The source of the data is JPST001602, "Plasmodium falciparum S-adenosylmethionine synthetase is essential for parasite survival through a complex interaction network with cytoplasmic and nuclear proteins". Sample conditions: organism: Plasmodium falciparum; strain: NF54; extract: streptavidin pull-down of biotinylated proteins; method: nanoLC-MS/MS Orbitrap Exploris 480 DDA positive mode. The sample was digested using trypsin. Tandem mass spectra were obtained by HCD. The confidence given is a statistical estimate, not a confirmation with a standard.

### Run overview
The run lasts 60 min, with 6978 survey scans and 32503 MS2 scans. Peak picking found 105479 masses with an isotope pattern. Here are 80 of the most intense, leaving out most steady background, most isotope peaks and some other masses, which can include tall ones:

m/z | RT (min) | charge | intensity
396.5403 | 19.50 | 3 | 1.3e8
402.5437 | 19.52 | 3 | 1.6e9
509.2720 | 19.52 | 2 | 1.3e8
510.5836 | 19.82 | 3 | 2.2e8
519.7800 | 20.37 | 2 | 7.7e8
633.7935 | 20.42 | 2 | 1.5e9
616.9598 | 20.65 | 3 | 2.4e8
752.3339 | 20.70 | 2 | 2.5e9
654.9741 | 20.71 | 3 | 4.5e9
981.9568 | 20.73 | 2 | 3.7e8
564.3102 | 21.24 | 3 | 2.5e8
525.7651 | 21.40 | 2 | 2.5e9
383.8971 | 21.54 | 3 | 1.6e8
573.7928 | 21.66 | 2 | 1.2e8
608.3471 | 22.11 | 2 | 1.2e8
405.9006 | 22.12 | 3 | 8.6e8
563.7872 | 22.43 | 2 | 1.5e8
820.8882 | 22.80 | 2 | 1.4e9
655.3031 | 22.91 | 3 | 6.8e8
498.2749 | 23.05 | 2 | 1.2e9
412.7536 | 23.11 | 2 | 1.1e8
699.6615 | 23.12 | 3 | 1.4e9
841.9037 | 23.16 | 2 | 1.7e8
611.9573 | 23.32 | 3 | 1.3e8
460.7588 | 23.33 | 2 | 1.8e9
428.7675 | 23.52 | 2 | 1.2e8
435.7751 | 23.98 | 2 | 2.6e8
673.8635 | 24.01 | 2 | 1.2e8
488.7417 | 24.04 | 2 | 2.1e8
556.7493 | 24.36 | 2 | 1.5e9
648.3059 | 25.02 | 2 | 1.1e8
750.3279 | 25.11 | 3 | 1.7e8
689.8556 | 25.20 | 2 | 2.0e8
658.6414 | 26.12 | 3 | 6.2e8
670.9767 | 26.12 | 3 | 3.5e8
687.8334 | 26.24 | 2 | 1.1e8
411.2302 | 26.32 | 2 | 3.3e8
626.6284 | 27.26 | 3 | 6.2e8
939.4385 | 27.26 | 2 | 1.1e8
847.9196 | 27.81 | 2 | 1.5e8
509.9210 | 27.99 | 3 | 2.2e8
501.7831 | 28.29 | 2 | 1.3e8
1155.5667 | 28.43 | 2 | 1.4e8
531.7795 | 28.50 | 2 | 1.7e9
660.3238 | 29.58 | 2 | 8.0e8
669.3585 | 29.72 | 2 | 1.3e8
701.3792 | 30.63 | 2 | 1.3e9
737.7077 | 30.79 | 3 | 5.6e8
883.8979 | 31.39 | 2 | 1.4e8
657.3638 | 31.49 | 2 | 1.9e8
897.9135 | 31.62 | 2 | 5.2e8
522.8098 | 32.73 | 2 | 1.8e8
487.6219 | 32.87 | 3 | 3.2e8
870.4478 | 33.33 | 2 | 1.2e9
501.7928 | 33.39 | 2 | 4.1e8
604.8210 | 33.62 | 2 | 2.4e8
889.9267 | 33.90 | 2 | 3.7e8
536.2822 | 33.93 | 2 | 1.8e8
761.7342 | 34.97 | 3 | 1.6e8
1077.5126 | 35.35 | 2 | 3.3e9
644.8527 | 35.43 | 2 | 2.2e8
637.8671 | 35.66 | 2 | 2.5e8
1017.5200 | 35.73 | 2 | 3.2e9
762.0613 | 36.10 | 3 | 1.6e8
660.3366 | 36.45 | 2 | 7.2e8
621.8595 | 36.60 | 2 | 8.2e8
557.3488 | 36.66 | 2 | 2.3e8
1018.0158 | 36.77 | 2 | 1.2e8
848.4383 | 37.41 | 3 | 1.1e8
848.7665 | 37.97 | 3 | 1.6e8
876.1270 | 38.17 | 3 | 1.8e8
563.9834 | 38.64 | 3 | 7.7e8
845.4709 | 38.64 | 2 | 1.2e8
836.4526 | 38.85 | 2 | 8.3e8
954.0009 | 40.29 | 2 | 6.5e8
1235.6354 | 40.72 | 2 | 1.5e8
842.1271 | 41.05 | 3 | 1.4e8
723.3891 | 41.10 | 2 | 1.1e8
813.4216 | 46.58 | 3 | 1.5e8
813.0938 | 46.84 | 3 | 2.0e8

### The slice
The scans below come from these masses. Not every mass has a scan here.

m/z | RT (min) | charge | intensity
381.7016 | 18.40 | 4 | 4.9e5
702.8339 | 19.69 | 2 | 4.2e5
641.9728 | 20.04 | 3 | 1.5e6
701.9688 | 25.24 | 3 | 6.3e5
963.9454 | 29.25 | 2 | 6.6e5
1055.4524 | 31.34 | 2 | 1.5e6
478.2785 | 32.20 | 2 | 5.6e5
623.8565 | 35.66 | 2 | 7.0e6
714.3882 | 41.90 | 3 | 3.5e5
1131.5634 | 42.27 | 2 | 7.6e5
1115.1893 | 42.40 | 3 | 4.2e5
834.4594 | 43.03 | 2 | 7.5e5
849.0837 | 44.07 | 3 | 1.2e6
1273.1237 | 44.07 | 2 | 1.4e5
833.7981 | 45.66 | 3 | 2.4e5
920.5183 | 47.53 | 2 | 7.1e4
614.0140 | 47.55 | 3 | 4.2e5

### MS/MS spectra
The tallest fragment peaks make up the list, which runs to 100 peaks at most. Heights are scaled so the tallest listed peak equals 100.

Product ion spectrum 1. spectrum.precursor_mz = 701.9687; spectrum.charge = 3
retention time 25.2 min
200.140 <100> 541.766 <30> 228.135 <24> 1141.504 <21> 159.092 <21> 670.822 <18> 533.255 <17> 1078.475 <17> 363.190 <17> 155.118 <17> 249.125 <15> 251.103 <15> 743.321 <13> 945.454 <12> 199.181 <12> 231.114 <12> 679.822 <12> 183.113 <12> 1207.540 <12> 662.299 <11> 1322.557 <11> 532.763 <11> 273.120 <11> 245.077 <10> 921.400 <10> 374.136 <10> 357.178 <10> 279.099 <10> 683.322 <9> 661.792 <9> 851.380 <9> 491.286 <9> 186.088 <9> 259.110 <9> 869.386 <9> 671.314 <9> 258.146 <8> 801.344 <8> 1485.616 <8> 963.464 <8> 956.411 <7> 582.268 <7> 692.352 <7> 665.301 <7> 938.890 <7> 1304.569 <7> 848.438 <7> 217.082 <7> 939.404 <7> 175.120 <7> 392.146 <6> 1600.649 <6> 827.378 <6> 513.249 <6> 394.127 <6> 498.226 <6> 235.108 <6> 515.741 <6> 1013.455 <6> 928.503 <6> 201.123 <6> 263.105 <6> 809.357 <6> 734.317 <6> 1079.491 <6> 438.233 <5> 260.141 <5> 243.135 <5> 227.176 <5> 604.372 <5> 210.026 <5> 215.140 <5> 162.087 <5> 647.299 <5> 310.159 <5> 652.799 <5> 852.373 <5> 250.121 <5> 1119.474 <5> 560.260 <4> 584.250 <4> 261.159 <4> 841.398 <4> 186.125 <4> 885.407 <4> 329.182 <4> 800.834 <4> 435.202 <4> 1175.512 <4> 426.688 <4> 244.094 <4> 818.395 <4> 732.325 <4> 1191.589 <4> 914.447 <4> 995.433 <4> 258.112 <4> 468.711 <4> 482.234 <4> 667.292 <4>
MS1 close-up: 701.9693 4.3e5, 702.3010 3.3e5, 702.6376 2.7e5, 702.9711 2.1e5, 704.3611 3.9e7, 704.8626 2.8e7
Ranked matches:
1. NIEFDYDEDDEDLKSEK, confident
Peak identities: y3 at 363.19; y4 at 491.29; y5 at 604.37; y7 at 848.44; y8 at 963.46; y8++ at 482.23; y9 at 1078.48; y10 at 1207.54; y11 at 1322.56; y11++ at 661.79; y12 at 1485.62; y12++ at 743.32; y13 at 1600.65; y13++ at 800.83; y15++ at 938.89; y16++ at 995.43; b2 at 228.14; b3 at 357.18; y2-H2O at 258.15; y8-H2O at 945.45; y11-H2O at 1304.57; y12-H2O++ at 734.32; a2 at 200.14; a3 at 329.18; int(EFD-H2O) at 374.14; int(EFD) at 392.15; int(DYD) at 394.13; y11++ isotope at 662.30

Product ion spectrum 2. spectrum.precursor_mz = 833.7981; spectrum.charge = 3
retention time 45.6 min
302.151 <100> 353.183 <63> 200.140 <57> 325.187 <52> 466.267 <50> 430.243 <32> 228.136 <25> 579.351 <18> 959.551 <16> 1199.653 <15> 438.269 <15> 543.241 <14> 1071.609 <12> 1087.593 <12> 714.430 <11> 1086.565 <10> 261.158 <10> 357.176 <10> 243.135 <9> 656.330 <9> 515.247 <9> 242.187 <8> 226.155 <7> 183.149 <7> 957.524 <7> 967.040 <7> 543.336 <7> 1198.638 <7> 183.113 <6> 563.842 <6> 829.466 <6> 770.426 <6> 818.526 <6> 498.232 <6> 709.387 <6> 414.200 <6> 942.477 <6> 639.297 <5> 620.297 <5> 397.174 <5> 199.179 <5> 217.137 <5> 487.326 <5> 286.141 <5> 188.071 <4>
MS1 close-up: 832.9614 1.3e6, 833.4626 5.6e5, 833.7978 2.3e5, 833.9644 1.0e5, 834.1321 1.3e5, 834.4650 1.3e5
Ranked matches:
1. NIEPINNQDLFIKPFIDILNK via the M+1 peak, likely
Peak identities: y2 at 261.16; y4 at 487.33; y8 at 959.55; y18++ at 1071.61; b2 at 228.14; b3 at 357.18; b13++ at 770.43; y16-H2O++ at 957.52; a2 at 200.14; int(PIN) at 325.19

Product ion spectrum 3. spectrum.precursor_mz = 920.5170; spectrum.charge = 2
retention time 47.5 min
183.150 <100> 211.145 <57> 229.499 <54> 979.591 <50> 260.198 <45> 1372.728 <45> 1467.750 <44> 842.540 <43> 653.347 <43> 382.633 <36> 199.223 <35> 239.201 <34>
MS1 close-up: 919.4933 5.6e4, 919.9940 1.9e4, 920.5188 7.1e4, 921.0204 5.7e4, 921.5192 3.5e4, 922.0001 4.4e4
Ranked matches:
1. FTAGLEELHGVLEAILK, probable
Peak identities: y2 at 260.20; y8 at 842.54; y9 at 979.59; b14 at 1467.75

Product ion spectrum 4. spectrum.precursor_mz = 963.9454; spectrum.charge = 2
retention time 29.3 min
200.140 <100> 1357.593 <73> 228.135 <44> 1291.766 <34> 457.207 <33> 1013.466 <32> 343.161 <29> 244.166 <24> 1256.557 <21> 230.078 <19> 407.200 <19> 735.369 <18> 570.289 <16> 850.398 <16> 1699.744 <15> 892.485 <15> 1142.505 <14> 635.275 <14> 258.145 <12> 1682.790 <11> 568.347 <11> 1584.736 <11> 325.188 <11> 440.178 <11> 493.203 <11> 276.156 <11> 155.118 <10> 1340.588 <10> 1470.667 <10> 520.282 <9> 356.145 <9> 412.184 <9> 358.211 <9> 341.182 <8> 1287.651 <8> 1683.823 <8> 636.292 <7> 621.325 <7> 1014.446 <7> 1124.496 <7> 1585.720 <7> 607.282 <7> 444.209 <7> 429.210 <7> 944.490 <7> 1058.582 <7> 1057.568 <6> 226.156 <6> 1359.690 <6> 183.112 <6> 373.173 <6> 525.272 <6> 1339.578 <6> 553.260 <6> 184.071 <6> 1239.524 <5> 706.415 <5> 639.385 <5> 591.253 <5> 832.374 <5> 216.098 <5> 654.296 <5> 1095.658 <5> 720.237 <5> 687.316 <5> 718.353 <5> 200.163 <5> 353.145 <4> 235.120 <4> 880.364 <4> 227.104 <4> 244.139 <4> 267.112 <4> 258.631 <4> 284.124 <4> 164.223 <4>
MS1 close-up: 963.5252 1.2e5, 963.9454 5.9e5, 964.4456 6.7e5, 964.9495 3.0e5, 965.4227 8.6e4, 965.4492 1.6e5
Ranked matches:
1. NIDNITNEYDNTLMEK, confident
Peak identities: y2 at 276.16; y3 at 407.20; y4 at 520.28; y5 at 621.33; y6 at 735.37; y7 at 850.40; y8 at 1013.47; y9 at 1142.51; y10 at 1256.56; y11 at 1357.59; y12 at 1470.67; y13 at 1584.74; y14 at 1699.74; b2 at 228.14; b3 at 343.16; b4 at 457.21; b5 at 570.29; y2-H2O at 258.15; y6-NH3 at 718.35; y7-H2O at 832.37; y9-H2O at 1124.50; y10-NH3 at 1239.52; y11-H2O at 1339.58; y11-NH3 at 1340.59; b4-NH3 at 440.18; b5-NH3 at 553.26; a2 at 200.14; a4 at 429.21; int(TN) at 216.10; int(DN) at 230.08; int(DNIT) at 444.21
Probably co-isolated: AAPEEHPVLLTEAPLNPK, 2+, precursor 963.52. Ions: y2 at 244.17; y3 at 358.21; y5 at 568.35; b6 at 635.28; y6 at 639.39; b9 at 944.49; b10 at 1057.57; b12 at 1287.65; y12 at 1291.77

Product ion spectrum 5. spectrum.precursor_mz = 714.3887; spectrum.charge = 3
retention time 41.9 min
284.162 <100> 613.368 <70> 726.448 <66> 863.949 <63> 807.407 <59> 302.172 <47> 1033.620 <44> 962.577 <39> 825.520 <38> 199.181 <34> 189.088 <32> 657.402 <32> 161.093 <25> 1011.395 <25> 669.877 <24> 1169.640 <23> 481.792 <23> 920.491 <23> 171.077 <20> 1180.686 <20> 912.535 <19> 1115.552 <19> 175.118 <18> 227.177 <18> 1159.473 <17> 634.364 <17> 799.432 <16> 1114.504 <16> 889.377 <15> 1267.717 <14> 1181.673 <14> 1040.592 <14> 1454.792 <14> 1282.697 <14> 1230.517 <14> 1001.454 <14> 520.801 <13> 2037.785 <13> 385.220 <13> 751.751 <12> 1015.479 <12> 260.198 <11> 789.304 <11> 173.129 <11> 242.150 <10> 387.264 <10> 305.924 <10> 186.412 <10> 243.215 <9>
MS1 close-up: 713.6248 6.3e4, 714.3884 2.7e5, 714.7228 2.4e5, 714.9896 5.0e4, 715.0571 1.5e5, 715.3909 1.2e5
Ranked matches:
1. TSIILC(cam)DASFAHVLPELVR, confident
Peak identities: y1 at 175.12; y3 at 387.26; y5 at 613.37; y6 at 726.45; y7 at 825.52; y8 at 962.58; y8++ at 481.79; y9 at 1033.62; y10 at 1180.69; y11 at 1267.72; y11++ at 634.36; y12++ at 669.88; y14++ at 807.41; y15++ at 863.95; y16++ at 920.49; b2 at 189.09; b3 at 302.17; b2-H2O at 171.08; b3-H2O at 284.16; a2 at 161.09; int(II-CO) at 199.18; int(II) at 227.18

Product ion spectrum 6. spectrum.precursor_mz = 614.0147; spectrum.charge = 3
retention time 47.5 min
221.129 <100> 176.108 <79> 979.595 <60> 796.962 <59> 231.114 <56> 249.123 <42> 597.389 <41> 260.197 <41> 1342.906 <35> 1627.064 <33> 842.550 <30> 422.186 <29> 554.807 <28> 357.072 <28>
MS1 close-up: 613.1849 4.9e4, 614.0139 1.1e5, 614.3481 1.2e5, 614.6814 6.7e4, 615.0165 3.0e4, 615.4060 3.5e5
Same neutral mass as scan 3, in a different charge state and at about the same time. The peaks in common include that scan's y2, y8 and y9.
Ranked matches:
1. FTAGLEELHGVLEAILK, probable
Peak identities: y2 at 260.20; y8 at 842.55; y9 at 979.60; b2 at 249.12; b2-H2O at 231.11; a2 at 221.13

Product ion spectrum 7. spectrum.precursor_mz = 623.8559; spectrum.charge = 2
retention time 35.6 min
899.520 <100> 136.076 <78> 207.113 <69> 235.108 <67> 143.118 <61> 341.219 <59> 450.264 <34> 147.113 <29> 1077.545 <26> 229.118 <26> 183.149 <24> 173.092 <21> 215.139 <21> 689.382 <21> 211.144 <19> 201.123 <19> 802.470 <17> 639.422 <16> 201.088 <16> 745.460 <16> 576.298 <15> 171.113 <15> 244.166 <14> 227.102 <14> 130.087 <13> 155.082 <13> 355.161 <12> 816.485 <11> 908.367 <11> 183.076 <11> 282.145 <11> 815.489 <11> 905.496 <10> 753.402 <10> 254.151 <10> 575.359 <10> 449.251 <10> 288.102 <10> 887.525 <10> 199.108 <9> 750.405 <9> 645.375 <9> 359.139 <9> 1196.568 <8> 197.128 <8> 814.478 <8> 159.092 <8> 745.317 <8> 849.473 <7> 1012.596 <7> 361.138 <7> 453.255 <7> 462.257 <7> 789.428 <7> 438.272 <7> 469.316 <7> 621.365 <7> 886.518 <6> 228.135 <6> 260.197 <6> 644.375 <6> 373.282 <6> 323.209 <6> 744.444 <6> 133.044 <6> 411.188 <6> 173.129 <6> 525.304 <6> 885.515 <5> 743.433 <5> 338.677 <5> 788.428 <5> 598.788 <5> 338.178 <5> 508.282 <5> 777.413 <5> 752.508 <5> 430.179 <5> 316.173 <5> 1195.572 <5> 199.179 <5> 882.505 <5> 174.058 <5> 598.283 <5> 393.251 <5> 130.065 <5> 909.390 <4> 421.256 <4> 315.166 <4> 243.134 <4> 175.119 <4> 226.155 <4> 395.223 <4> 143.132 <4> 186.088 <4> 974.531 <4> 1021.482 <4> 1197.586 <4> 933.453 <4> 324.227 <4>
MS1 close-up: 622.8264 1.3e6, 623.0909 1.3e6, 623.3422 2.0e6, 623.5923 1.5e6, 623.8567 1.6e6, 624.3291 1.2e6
Ranked matches:
1. AYIPLINSLDK, confident
Peak identities: y1 at 147.11; y4 at 462.26; y5 at 576.30; y6 at 689.38; y7 at 802.47; y8 at 899.52; y8++ at 450.26; y9 at 1012.60; b2 at 235.11; y1-NH3 at 130.09; a2 at 207.11; int(INS) at 315.17; int(IPL) at 324.23; int(LIN) at 341.22; int(PLIN) at 438.27; int(PLINS) at 525.30; immonium Y at 136.08
Probably co-isolated: GIGDC(cam)GIAMLIK, 2+, precursor 624.33. Ions: b2 at 171.11; b3 at 228.14; y2 at 260.20; y3 at 373.28; y5 at 575.36; y7 at 745.46; y8 at 905.50; y10 at 1077.55

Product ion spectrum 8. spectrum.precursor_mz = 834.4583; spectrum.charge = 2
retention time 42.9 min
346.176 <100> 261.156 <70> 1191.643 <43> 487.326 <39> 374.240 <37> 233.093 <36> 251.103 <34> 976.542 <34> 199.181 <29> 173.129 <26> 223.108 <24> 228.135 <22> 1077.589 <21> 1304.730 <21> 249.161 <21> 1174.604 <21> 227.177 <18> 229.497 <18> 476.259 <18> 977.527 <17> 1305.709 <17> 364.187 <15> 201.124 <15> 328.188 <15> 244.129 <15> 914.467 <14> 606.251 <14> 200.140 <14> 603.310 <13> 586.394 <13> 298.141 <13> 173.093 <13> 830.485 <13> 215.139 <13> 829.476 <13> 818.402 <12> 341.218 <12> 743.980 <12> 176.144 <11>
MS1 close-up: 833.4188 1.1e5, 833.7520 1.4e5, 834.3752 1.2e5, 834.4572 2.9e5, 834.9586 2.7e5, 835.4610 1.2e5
Ranked matches:
1. YSLLNTFQDVLINK, confident
Peak identities: y2 at 261.16; y3 at 374.24; y4 at 487.33; y5 at 586.39; y7 at 829.48; y8 at 976.54; y9 at 1077.59; y10 at 1191.64; y11 at 1304.73; b2 at 251.10; b3 at 364.19; y2-NH3 at 244.13; y10-NH3 at 1174.60; b2-H2O at 233.09; b3-H2O at 346.18; a2 at 223.11; int(SL-CO) at 173.13; int(LL-CO) at 199.18; int(LN-CO) at 200.14; int(SL) at 201.12; int(LL) at 227.18; int(LN) at 228.14; int(DVL) at 328.19; int(LLN) at 341.22; y7 isotope at 830.49

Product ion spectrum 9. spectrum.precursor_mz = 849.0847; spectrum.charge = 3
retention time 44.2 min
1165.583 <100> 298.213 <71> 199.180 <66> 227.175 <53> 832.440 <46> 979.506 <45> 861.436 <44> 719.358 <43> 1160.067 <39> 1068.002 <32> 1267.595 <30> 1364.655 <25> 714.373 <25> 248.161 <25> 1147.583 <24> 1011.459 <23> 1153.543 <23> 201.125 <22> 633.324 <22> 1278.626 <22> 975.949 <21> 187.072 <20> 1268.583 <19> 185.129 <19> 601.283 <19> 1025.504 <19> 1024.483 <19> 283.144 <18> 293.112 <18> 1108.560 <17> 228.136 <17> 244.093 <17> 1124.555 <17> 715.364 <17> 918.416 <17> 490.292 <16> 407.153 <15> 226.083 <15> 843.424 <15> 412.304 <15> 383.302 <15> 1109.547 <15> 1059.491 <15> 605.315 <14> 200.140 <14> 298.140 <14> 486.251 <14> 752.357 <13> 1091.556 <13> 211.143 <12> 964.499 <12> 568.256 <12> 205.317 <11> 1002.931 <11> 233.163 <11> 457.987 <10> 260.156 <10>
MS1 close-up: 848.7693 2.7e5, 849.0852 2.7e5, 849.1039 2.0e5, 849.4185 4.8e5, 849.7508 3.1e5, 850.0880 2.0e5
Ranked matches:
1. DIKDEIFYENIGEFINDEITK, confident
Peak identities: y2 at 248.16; y4 at 490.29; y5 at 605.32; y6 at 719.36; y7 at 832.44; y8 at 979.51; y9 at 1108.56; y10 at 1165.58; b5 at 601.28; b6 at 714.37; b7 at 861.44; b8 at 1024.48; b9 at 1153.54; b10 at 1267.60; y10-H2O at 1147.58; y13-H2O++ at 752.36; a2 at 201.13; prec-NH3+++ at 843.42; int(GE) at 187.07; int(NI-CO) at 200.14; int(EN-H2O) at 226.08; int(NI) at 228.14; int(EN) at 244.09; int(YE) at 293.11; int(YEN) at 407.15

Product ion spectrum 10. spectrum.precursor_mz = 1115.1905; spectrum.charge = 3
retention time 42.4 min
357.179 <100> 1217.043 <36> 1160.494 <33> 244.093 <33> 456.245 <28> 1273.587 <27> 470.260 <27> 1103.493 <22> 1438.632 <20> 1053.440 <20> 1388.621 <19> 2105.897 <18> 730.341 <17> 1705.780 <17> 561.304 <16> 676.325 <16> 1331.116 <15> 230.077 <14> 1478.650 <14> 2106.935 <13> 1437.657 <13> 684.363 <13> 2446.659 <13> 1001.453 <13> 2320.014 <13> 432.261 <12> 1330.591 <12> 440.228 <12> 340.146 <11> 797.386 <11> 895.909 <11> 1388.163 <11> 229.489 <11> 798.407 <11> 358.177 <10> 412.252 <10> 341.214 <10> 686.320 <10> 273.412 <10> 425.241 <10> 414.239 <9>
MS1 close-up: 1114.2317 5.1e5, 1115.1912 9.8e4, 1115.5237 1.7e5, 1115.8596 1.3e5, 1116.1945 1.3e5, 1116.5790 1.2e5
Ranked matches:
1. INEIVDNIIDVNSDEC(cam)NLSHEMIDEWVK, probable
Peak identities: y3 at 432.26; y4 at 561.30; y5 at 676.33; y10 at 1273.59; y17 at 2105.90; y17++ at 1053.44; y19 at 2320.01; y19++ at 1160.49; y20++ at 1217.04; y22++ at 1330.59; y24++ at 1437.66; b3 at 357.18; b4 at 470.26; b6 at 684.36; b7 at 798.41; b3-NH3 at 340.15; int(DN) at 230.08; int(NE) at 244.09; int(NEIV) at 456.25

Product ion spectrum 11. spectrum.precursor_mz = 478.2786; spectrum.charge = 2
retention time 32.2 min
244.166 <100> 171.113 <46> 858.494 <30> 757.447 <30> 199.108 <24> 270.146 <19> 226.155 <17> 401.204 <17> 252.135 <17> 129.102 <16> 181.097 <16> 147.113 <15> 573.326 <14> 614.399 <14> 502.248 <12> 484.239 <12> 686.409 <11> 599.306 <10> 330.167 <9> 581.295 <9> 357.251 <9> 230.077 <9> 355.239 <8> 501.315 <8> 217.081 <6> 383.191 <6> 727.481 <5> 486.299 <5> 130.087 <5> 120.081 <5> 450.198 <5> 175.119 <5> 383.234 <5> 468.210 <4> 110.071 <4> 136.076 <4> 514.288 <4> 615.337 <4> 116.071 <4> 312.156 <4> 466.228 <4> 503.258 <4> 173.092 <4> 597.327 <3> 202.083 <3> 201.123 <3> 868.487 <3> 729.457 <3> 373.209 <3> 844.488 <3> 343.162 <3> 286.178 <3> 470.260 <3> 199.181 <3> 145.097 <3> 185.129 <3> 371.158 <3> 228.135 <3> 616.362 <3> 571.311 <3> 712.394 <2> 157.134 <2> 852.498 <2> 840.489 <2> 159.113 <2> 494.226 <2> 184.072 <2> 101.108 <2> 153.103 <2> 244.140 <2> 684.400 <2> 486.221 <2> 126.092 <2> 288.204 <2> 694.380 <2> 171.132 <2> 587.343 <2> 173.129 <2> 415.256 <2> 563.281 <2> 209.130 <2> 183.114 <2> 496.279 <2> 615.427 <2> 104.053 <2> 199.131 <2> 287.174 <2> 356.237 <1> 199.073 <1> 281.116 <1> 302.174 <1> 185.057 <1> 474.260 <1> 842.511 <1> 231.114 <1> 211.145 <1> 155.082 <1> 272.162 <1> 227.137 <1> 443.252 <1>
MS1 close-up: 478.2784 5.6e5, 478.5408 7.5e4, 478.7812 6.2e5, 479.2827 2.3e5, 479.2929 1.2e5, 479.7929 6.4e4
Ranked matches:
1. PTAISEIPK, confident
Peak identities: y1 at 147.11; y2 at 244.17; y3 at 357.25; y4 at 486.30; y5 at 573.33; y6 at 686.41; y7 at 757.45; y8 at 858.49; b2 at 199.11; b3 at 270.15; b4 at 383.23; b5 at 470.26; b6 at 599.31; b7 at 712.39; y1-H2O at 129.10; y1-NH3 at 130.09; y2-H2O at 226.16; y2-NH3 at 227.14; y8-H2O at 840.49; b2-H2O at 181.10; b3-H2O at 252.14; b6-H2O at 581.30; b7-H2O at 694.38; a2 at 171.11; a6 at 571.31; int(TA-CO) at 145.10; int(TA-H2O) at 155.08; int(AI-CO) at 157.13; int(TA) at 173.09; int(IS-CO) at 173.13; int(IS-H2O) at 183.11; int(AI) at 185.13; int(SE-H2O) at 199.07; int(IS) at 201.12; int(IP) at 211.15; int(SE) at 217.08; int(AIS) at 272.16; int(TAI) at 286.18; int(ISE-H2O) at 312.16; int(ISE) at 330.17; int(TAIS) at 373.21; int(AISE) at 401.20; int(ISEI) at 443.25; immonium K at 101.11

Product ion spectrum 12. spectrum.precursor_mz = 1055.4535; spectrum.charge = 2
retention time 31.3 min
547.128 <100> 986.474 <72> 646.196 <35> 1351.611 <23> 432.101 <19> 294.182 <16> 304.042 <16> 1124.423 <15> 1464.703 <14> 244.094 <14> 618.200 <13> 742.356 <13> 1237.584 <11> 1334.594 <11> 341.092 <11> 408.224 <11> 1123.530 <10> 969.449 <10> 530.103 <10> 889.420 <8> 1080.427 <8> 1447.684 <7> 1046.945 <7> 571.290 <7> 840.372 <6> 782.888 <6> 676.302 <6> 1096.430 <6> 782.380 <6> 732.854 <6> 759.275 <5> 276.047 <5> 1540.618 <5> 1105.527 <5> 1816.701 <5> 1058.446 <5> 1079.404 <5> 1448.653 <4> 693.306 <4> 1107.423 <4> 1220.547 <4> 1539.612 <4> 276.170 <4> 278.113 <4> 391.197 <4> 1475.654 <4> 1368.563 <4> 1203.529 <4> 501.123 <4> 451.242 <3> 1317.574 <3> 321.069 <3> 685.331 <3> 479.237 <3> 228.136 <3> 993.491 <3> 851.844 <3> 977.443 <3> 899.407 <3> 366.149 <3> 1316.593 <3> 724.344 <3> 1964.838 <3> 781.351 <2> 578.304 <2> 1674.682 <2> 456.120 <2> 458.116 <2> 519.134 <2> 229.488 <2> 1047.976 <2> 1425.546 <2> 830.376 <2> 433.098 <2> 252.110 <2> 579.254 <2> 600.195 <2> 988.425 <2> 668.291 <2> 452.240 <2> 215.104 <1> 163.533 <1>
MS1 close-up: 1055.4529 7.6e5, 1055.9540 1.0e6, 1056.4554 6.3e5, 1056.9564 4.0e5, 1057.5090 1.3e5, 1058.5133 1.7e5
Ranked matches:
1. C(pyrocam)C(cam)QDVINNHPFGNYNFK, probable
Peak identities: y2 at 294.18; y3 at 408.22; y4 at 571.29; y5 at 685.33; y6 at 742.36; y7 at 889.42; y8 at 986.47; y9 at 1123.53; y10 at 1237.58; y11 at 1351.61; y12 at 1464.70; y12++ at 732.85; y13++ at 782.38; b2 at 304.04; b3 at 432.10; b4 at 547.13; b5 at 646.20; b6 at 759.28; b9 at 1124.42; b11 at 1368.56; b13 at 1539.61; b14++ at 851.84; b15 at 1816.70; y2-H2O at 276.17; y3-NH3 at 391.20; y8-NH3 at 969.45; y10-NH3 at 1220.55; y11-NH3 at 1334.59; y12-NH3 at 1447.68; y12-NH3++ at 724.34; b4-NH3 at 530.10; a2 at 276.05; a4 at 519.13; a5 at 618.20; a9 at 1096.43; prec-NH3++ at 1046.95; int(DV) at 215.10; int(IN) at 228.14; int(QD) at 244.09; int(NH) at 252.11; int(NY) at 278.11; int(NNH) at 366.15; int(INNH) at 479.24; int(PFGNY) at 579.25; y13++ isotope at 782.89; b13 isotope at 1540.62

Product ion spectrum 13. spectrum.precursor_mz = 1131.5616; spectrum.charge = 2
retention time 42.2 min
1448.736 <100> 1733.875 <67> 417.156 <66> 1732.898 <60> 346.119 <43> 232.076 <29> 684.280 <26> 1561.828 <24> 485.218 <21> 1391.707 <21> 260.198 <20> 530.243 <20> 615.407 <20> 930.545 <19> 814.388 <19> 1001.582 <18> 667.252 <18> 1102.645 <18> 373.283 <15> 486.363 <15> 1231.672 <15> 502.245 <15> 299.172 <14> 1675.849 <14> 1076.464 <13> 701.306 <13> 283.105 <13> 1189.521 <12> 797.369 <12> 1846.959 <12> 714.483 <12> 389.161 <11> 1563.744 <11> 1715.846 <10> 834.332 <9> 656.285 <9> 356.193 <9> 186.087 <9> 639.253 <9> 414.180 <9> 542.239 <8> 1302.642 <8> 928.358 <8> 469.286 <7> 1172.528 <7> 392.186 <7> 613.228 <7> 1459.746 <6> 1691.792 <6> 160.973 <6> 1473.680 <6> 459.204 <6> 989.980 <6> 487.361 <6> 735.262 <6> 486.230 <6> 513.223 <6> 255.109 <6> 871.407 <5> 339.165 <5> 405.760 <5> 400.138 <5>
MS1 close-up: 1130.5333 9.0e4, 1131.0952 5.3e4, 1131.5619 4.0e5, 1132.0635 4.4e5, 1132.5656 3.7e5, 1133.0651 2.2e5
Ranked matches:
1. AC(cam)NALGNIGC(cam)ETASEVELLIK, confident
Peak identities: y2 at 260.20; y3 at 373.28; y4 at 486.36; y5 at 615.41; y6 at 714.48; y8 at 930.55; y9 at 1001.58; y10 at 1102.65; y11 at 1231.67; y12 at 1391.71; y13 at 1448.74; y14 at 1561.83; y15 at 1675.85; y16 at 1732.90; b2 at 232.08; b3 at 346.12; b4 at 417.16; b5 at 530.24; b7 at 701.31; b8 at 814.39; b9 at 871.41; y16-NH3 at 1715.85; b5-NH3 at 513.22; b7-NH3 at 684.28; b8-NH3 at 797.37; a4 at 389.16; a5 at 502.25; int(NA) at 186.09; int(NAL) at 299.17; int(NALG) at 356.19; int(C(cam)NAL) at 459.20

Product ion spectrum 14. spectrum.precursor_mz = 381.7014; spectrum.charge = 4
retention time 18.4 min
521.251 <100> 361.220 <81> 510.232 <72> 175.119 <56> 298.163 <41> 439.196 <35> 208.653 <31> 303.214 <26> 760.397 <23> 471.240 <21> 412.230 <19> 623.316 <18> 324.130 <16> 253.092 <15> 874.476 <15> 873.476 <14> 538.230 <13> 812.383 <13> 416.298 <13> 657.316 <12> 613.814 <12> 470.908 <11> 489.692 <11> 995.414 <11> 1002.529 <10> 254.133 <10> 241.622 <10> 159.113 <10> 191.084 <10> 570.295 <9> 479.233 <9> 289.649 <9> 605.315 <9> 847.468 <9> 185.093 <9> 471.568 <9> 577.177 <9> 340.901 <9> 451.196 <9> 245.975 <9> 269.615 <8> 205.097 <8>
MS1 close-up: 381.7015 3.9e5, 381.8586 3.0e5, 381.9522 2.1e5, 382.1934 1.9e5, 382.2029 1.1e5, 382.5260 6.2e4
Ranked matches:
1. LPSSHELNDDIKR, confident
Peak identities: y1 at 175.12; y2 at 303.21; y3 at 416.30; y3++ at 208.65; y6 at 760.40; y6+++ at 254.13; y7 at 873.48; y8 at 1002.53; y9++ at 570.30; y10++ at 613.81; y11++ at 657.32; y12+++ at 470.91; int(PSSHE) at 538.23; y7 isotope at 874.48
Probably co-isolated: SVHDALC(cam)SVR, 3+, precursor 381.86. Ions: y3 at 361.22; b4 at 439.20; b5 at 510.23; y4 at 521.25; b6 at 623.32

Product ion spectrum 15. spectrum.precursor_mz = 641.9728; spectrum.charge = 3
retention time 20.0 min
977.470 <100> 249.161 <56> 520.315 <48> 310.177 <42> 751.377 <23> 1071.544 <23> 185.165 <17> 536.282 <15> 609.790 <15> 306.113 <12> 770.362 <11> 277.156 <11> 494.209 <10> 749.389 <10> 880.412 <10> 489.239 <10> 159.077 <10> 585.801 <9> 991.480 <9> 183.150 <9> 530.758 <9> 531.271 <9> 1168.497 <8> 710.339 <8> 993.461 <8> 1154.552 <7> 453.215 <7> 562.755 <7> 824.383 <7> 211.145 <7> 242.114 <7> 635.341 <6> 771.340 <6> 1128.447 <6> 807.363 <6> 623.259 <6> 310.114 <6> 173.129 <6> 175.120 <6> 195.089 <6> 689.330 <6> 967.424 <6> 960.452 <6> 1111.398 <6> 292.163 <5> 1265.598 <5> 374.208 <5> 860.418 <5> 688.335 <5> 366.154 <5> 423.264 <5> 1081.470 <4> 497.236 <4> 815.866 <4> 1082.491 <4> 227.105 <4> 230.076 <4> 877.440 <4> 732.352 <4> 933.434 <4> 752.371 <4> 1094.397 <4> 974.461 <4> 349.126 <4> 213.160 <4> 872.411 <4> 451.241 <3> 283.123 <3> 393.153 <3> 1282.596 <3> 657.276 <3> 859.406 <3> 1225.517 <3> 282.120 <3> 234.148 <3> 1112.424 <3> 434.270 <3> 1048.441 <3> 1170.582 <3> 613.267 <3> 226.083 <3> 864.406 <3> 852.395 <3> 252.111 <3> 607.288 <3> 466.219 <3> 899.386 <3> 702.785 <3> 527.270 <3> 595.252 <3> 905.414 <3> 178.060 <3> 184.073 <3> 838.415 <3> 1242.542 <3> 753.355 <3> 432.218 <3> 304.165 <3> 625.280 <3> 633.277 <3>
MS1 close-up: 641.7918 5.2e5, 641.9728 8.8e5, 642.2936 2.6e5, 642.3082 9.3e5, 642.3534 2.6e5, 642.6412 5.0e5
Ranked matches:
1. YLNNHQYNQNDPIYK, confident
Peak identities: y2 at 310.18; y3 at 423.26; y4 at 520.32; y5 at 635.34; y6 at 749.39; y7 at 877.44; y8 at 991.48; y9 at 1154.55; y11++ at 710.34; y13++ at 824.38; b2 at 277.16; b6 at 770.36; b7 at 933.43; y6-NH3 at 732.35; y7-NH3 at 860.42; y8-NH3 at 974.46; y13-NH3++ at 815.87; y14-NH3++ at 872.41; b5-NH3 at 625.28; a2 at 249.16; int(NNH) at 366.15; int(PIY) at 374.21; int(DPIY) at 489.24; int(NNHQ) at 494.21

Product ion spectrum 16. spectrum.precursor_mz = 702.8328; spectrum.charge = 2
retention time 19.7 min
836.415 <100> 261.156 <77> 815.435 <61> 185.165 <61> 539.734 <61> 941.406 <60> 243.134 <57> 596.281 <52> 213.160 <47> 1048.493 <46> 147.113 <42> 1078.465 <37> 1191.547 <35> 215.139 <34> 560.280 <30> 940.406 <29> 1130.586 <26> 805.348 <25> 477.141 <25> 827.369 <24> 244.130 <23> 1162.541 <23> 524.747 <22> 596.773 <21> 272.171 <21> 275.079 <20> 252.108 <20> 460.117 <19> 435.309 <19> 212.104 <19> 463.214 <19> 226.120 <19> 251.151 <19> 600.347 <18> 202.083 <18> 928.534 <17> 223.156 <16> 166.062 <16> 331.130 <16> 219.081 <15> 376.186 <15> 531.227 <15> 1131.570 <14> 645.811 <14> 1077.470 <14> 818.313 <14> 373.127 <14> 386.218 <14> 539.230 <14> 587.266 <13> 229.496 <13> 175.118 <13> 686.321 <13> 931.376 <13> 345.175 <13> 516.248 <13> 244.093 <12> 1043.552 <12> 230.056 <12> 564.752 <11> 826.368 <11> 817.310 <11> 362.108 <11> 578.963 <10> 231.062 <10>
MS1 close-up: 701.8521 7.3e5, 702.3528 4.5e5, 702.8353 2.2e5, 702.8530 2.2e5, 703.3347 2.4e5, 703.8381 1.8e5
Ranked matches:
1. C(cam)NSDINTTINPR, confident
Peak identities: y1 at 175.12; y2 at 272.17; y3 at 386.22; y5 at 600.35; y7 at 815.44; y8 at 928.53; y9 at 1043.55; y10 at 1130.59; b2 at 275.08; b3 at 362.11; b4 at 477.14; b4-NH3 at 460.12

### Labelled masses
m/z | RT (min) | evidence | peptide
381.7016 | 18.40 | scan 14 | LPSSHELNDDIKR
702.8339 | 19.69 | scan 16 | C(cam)NSDINTTINPR
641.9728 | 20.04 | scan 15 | YLNNHQYNQNDPIYK
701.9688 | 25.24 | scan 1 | NIEFDYDEDDEDLKSEK
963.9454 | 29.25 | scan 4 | NIDNITNEYDNTLMEK
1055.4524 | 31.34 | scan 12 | C(pyrocam)C(cam)QDVINNHPFGNYNFK
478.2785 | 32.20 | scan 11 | PTAISEIPK
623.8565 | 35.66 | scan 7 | AYIPLINSLDK
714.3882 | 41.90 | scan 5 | TSIILC(cam)DASFAHVLPELVR
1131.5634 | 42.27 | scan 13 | AC(cam)NALGNIGC(cam)ETASEVELLIK
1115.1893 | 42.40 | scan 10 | INEIVDNIIDVNSDEC(cam)NLSHEMIDEWVK
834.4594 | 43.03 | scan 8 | YSLLNTFQDVLINK
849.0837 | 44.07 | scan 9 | DIKDEIFYENIGEFINDEITK
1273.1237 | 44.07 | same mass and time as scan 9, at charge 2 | DIKDEIFYENIGEFINDEITK
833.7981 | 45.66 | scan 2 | NIEPINNQDLFIKPFIDILNK via the M+1 peak (uncertain)
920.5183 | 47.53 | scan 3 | FTAGLEELHGVLEAILK
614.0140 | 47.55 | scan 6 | FTAGLEELHGVLEAILK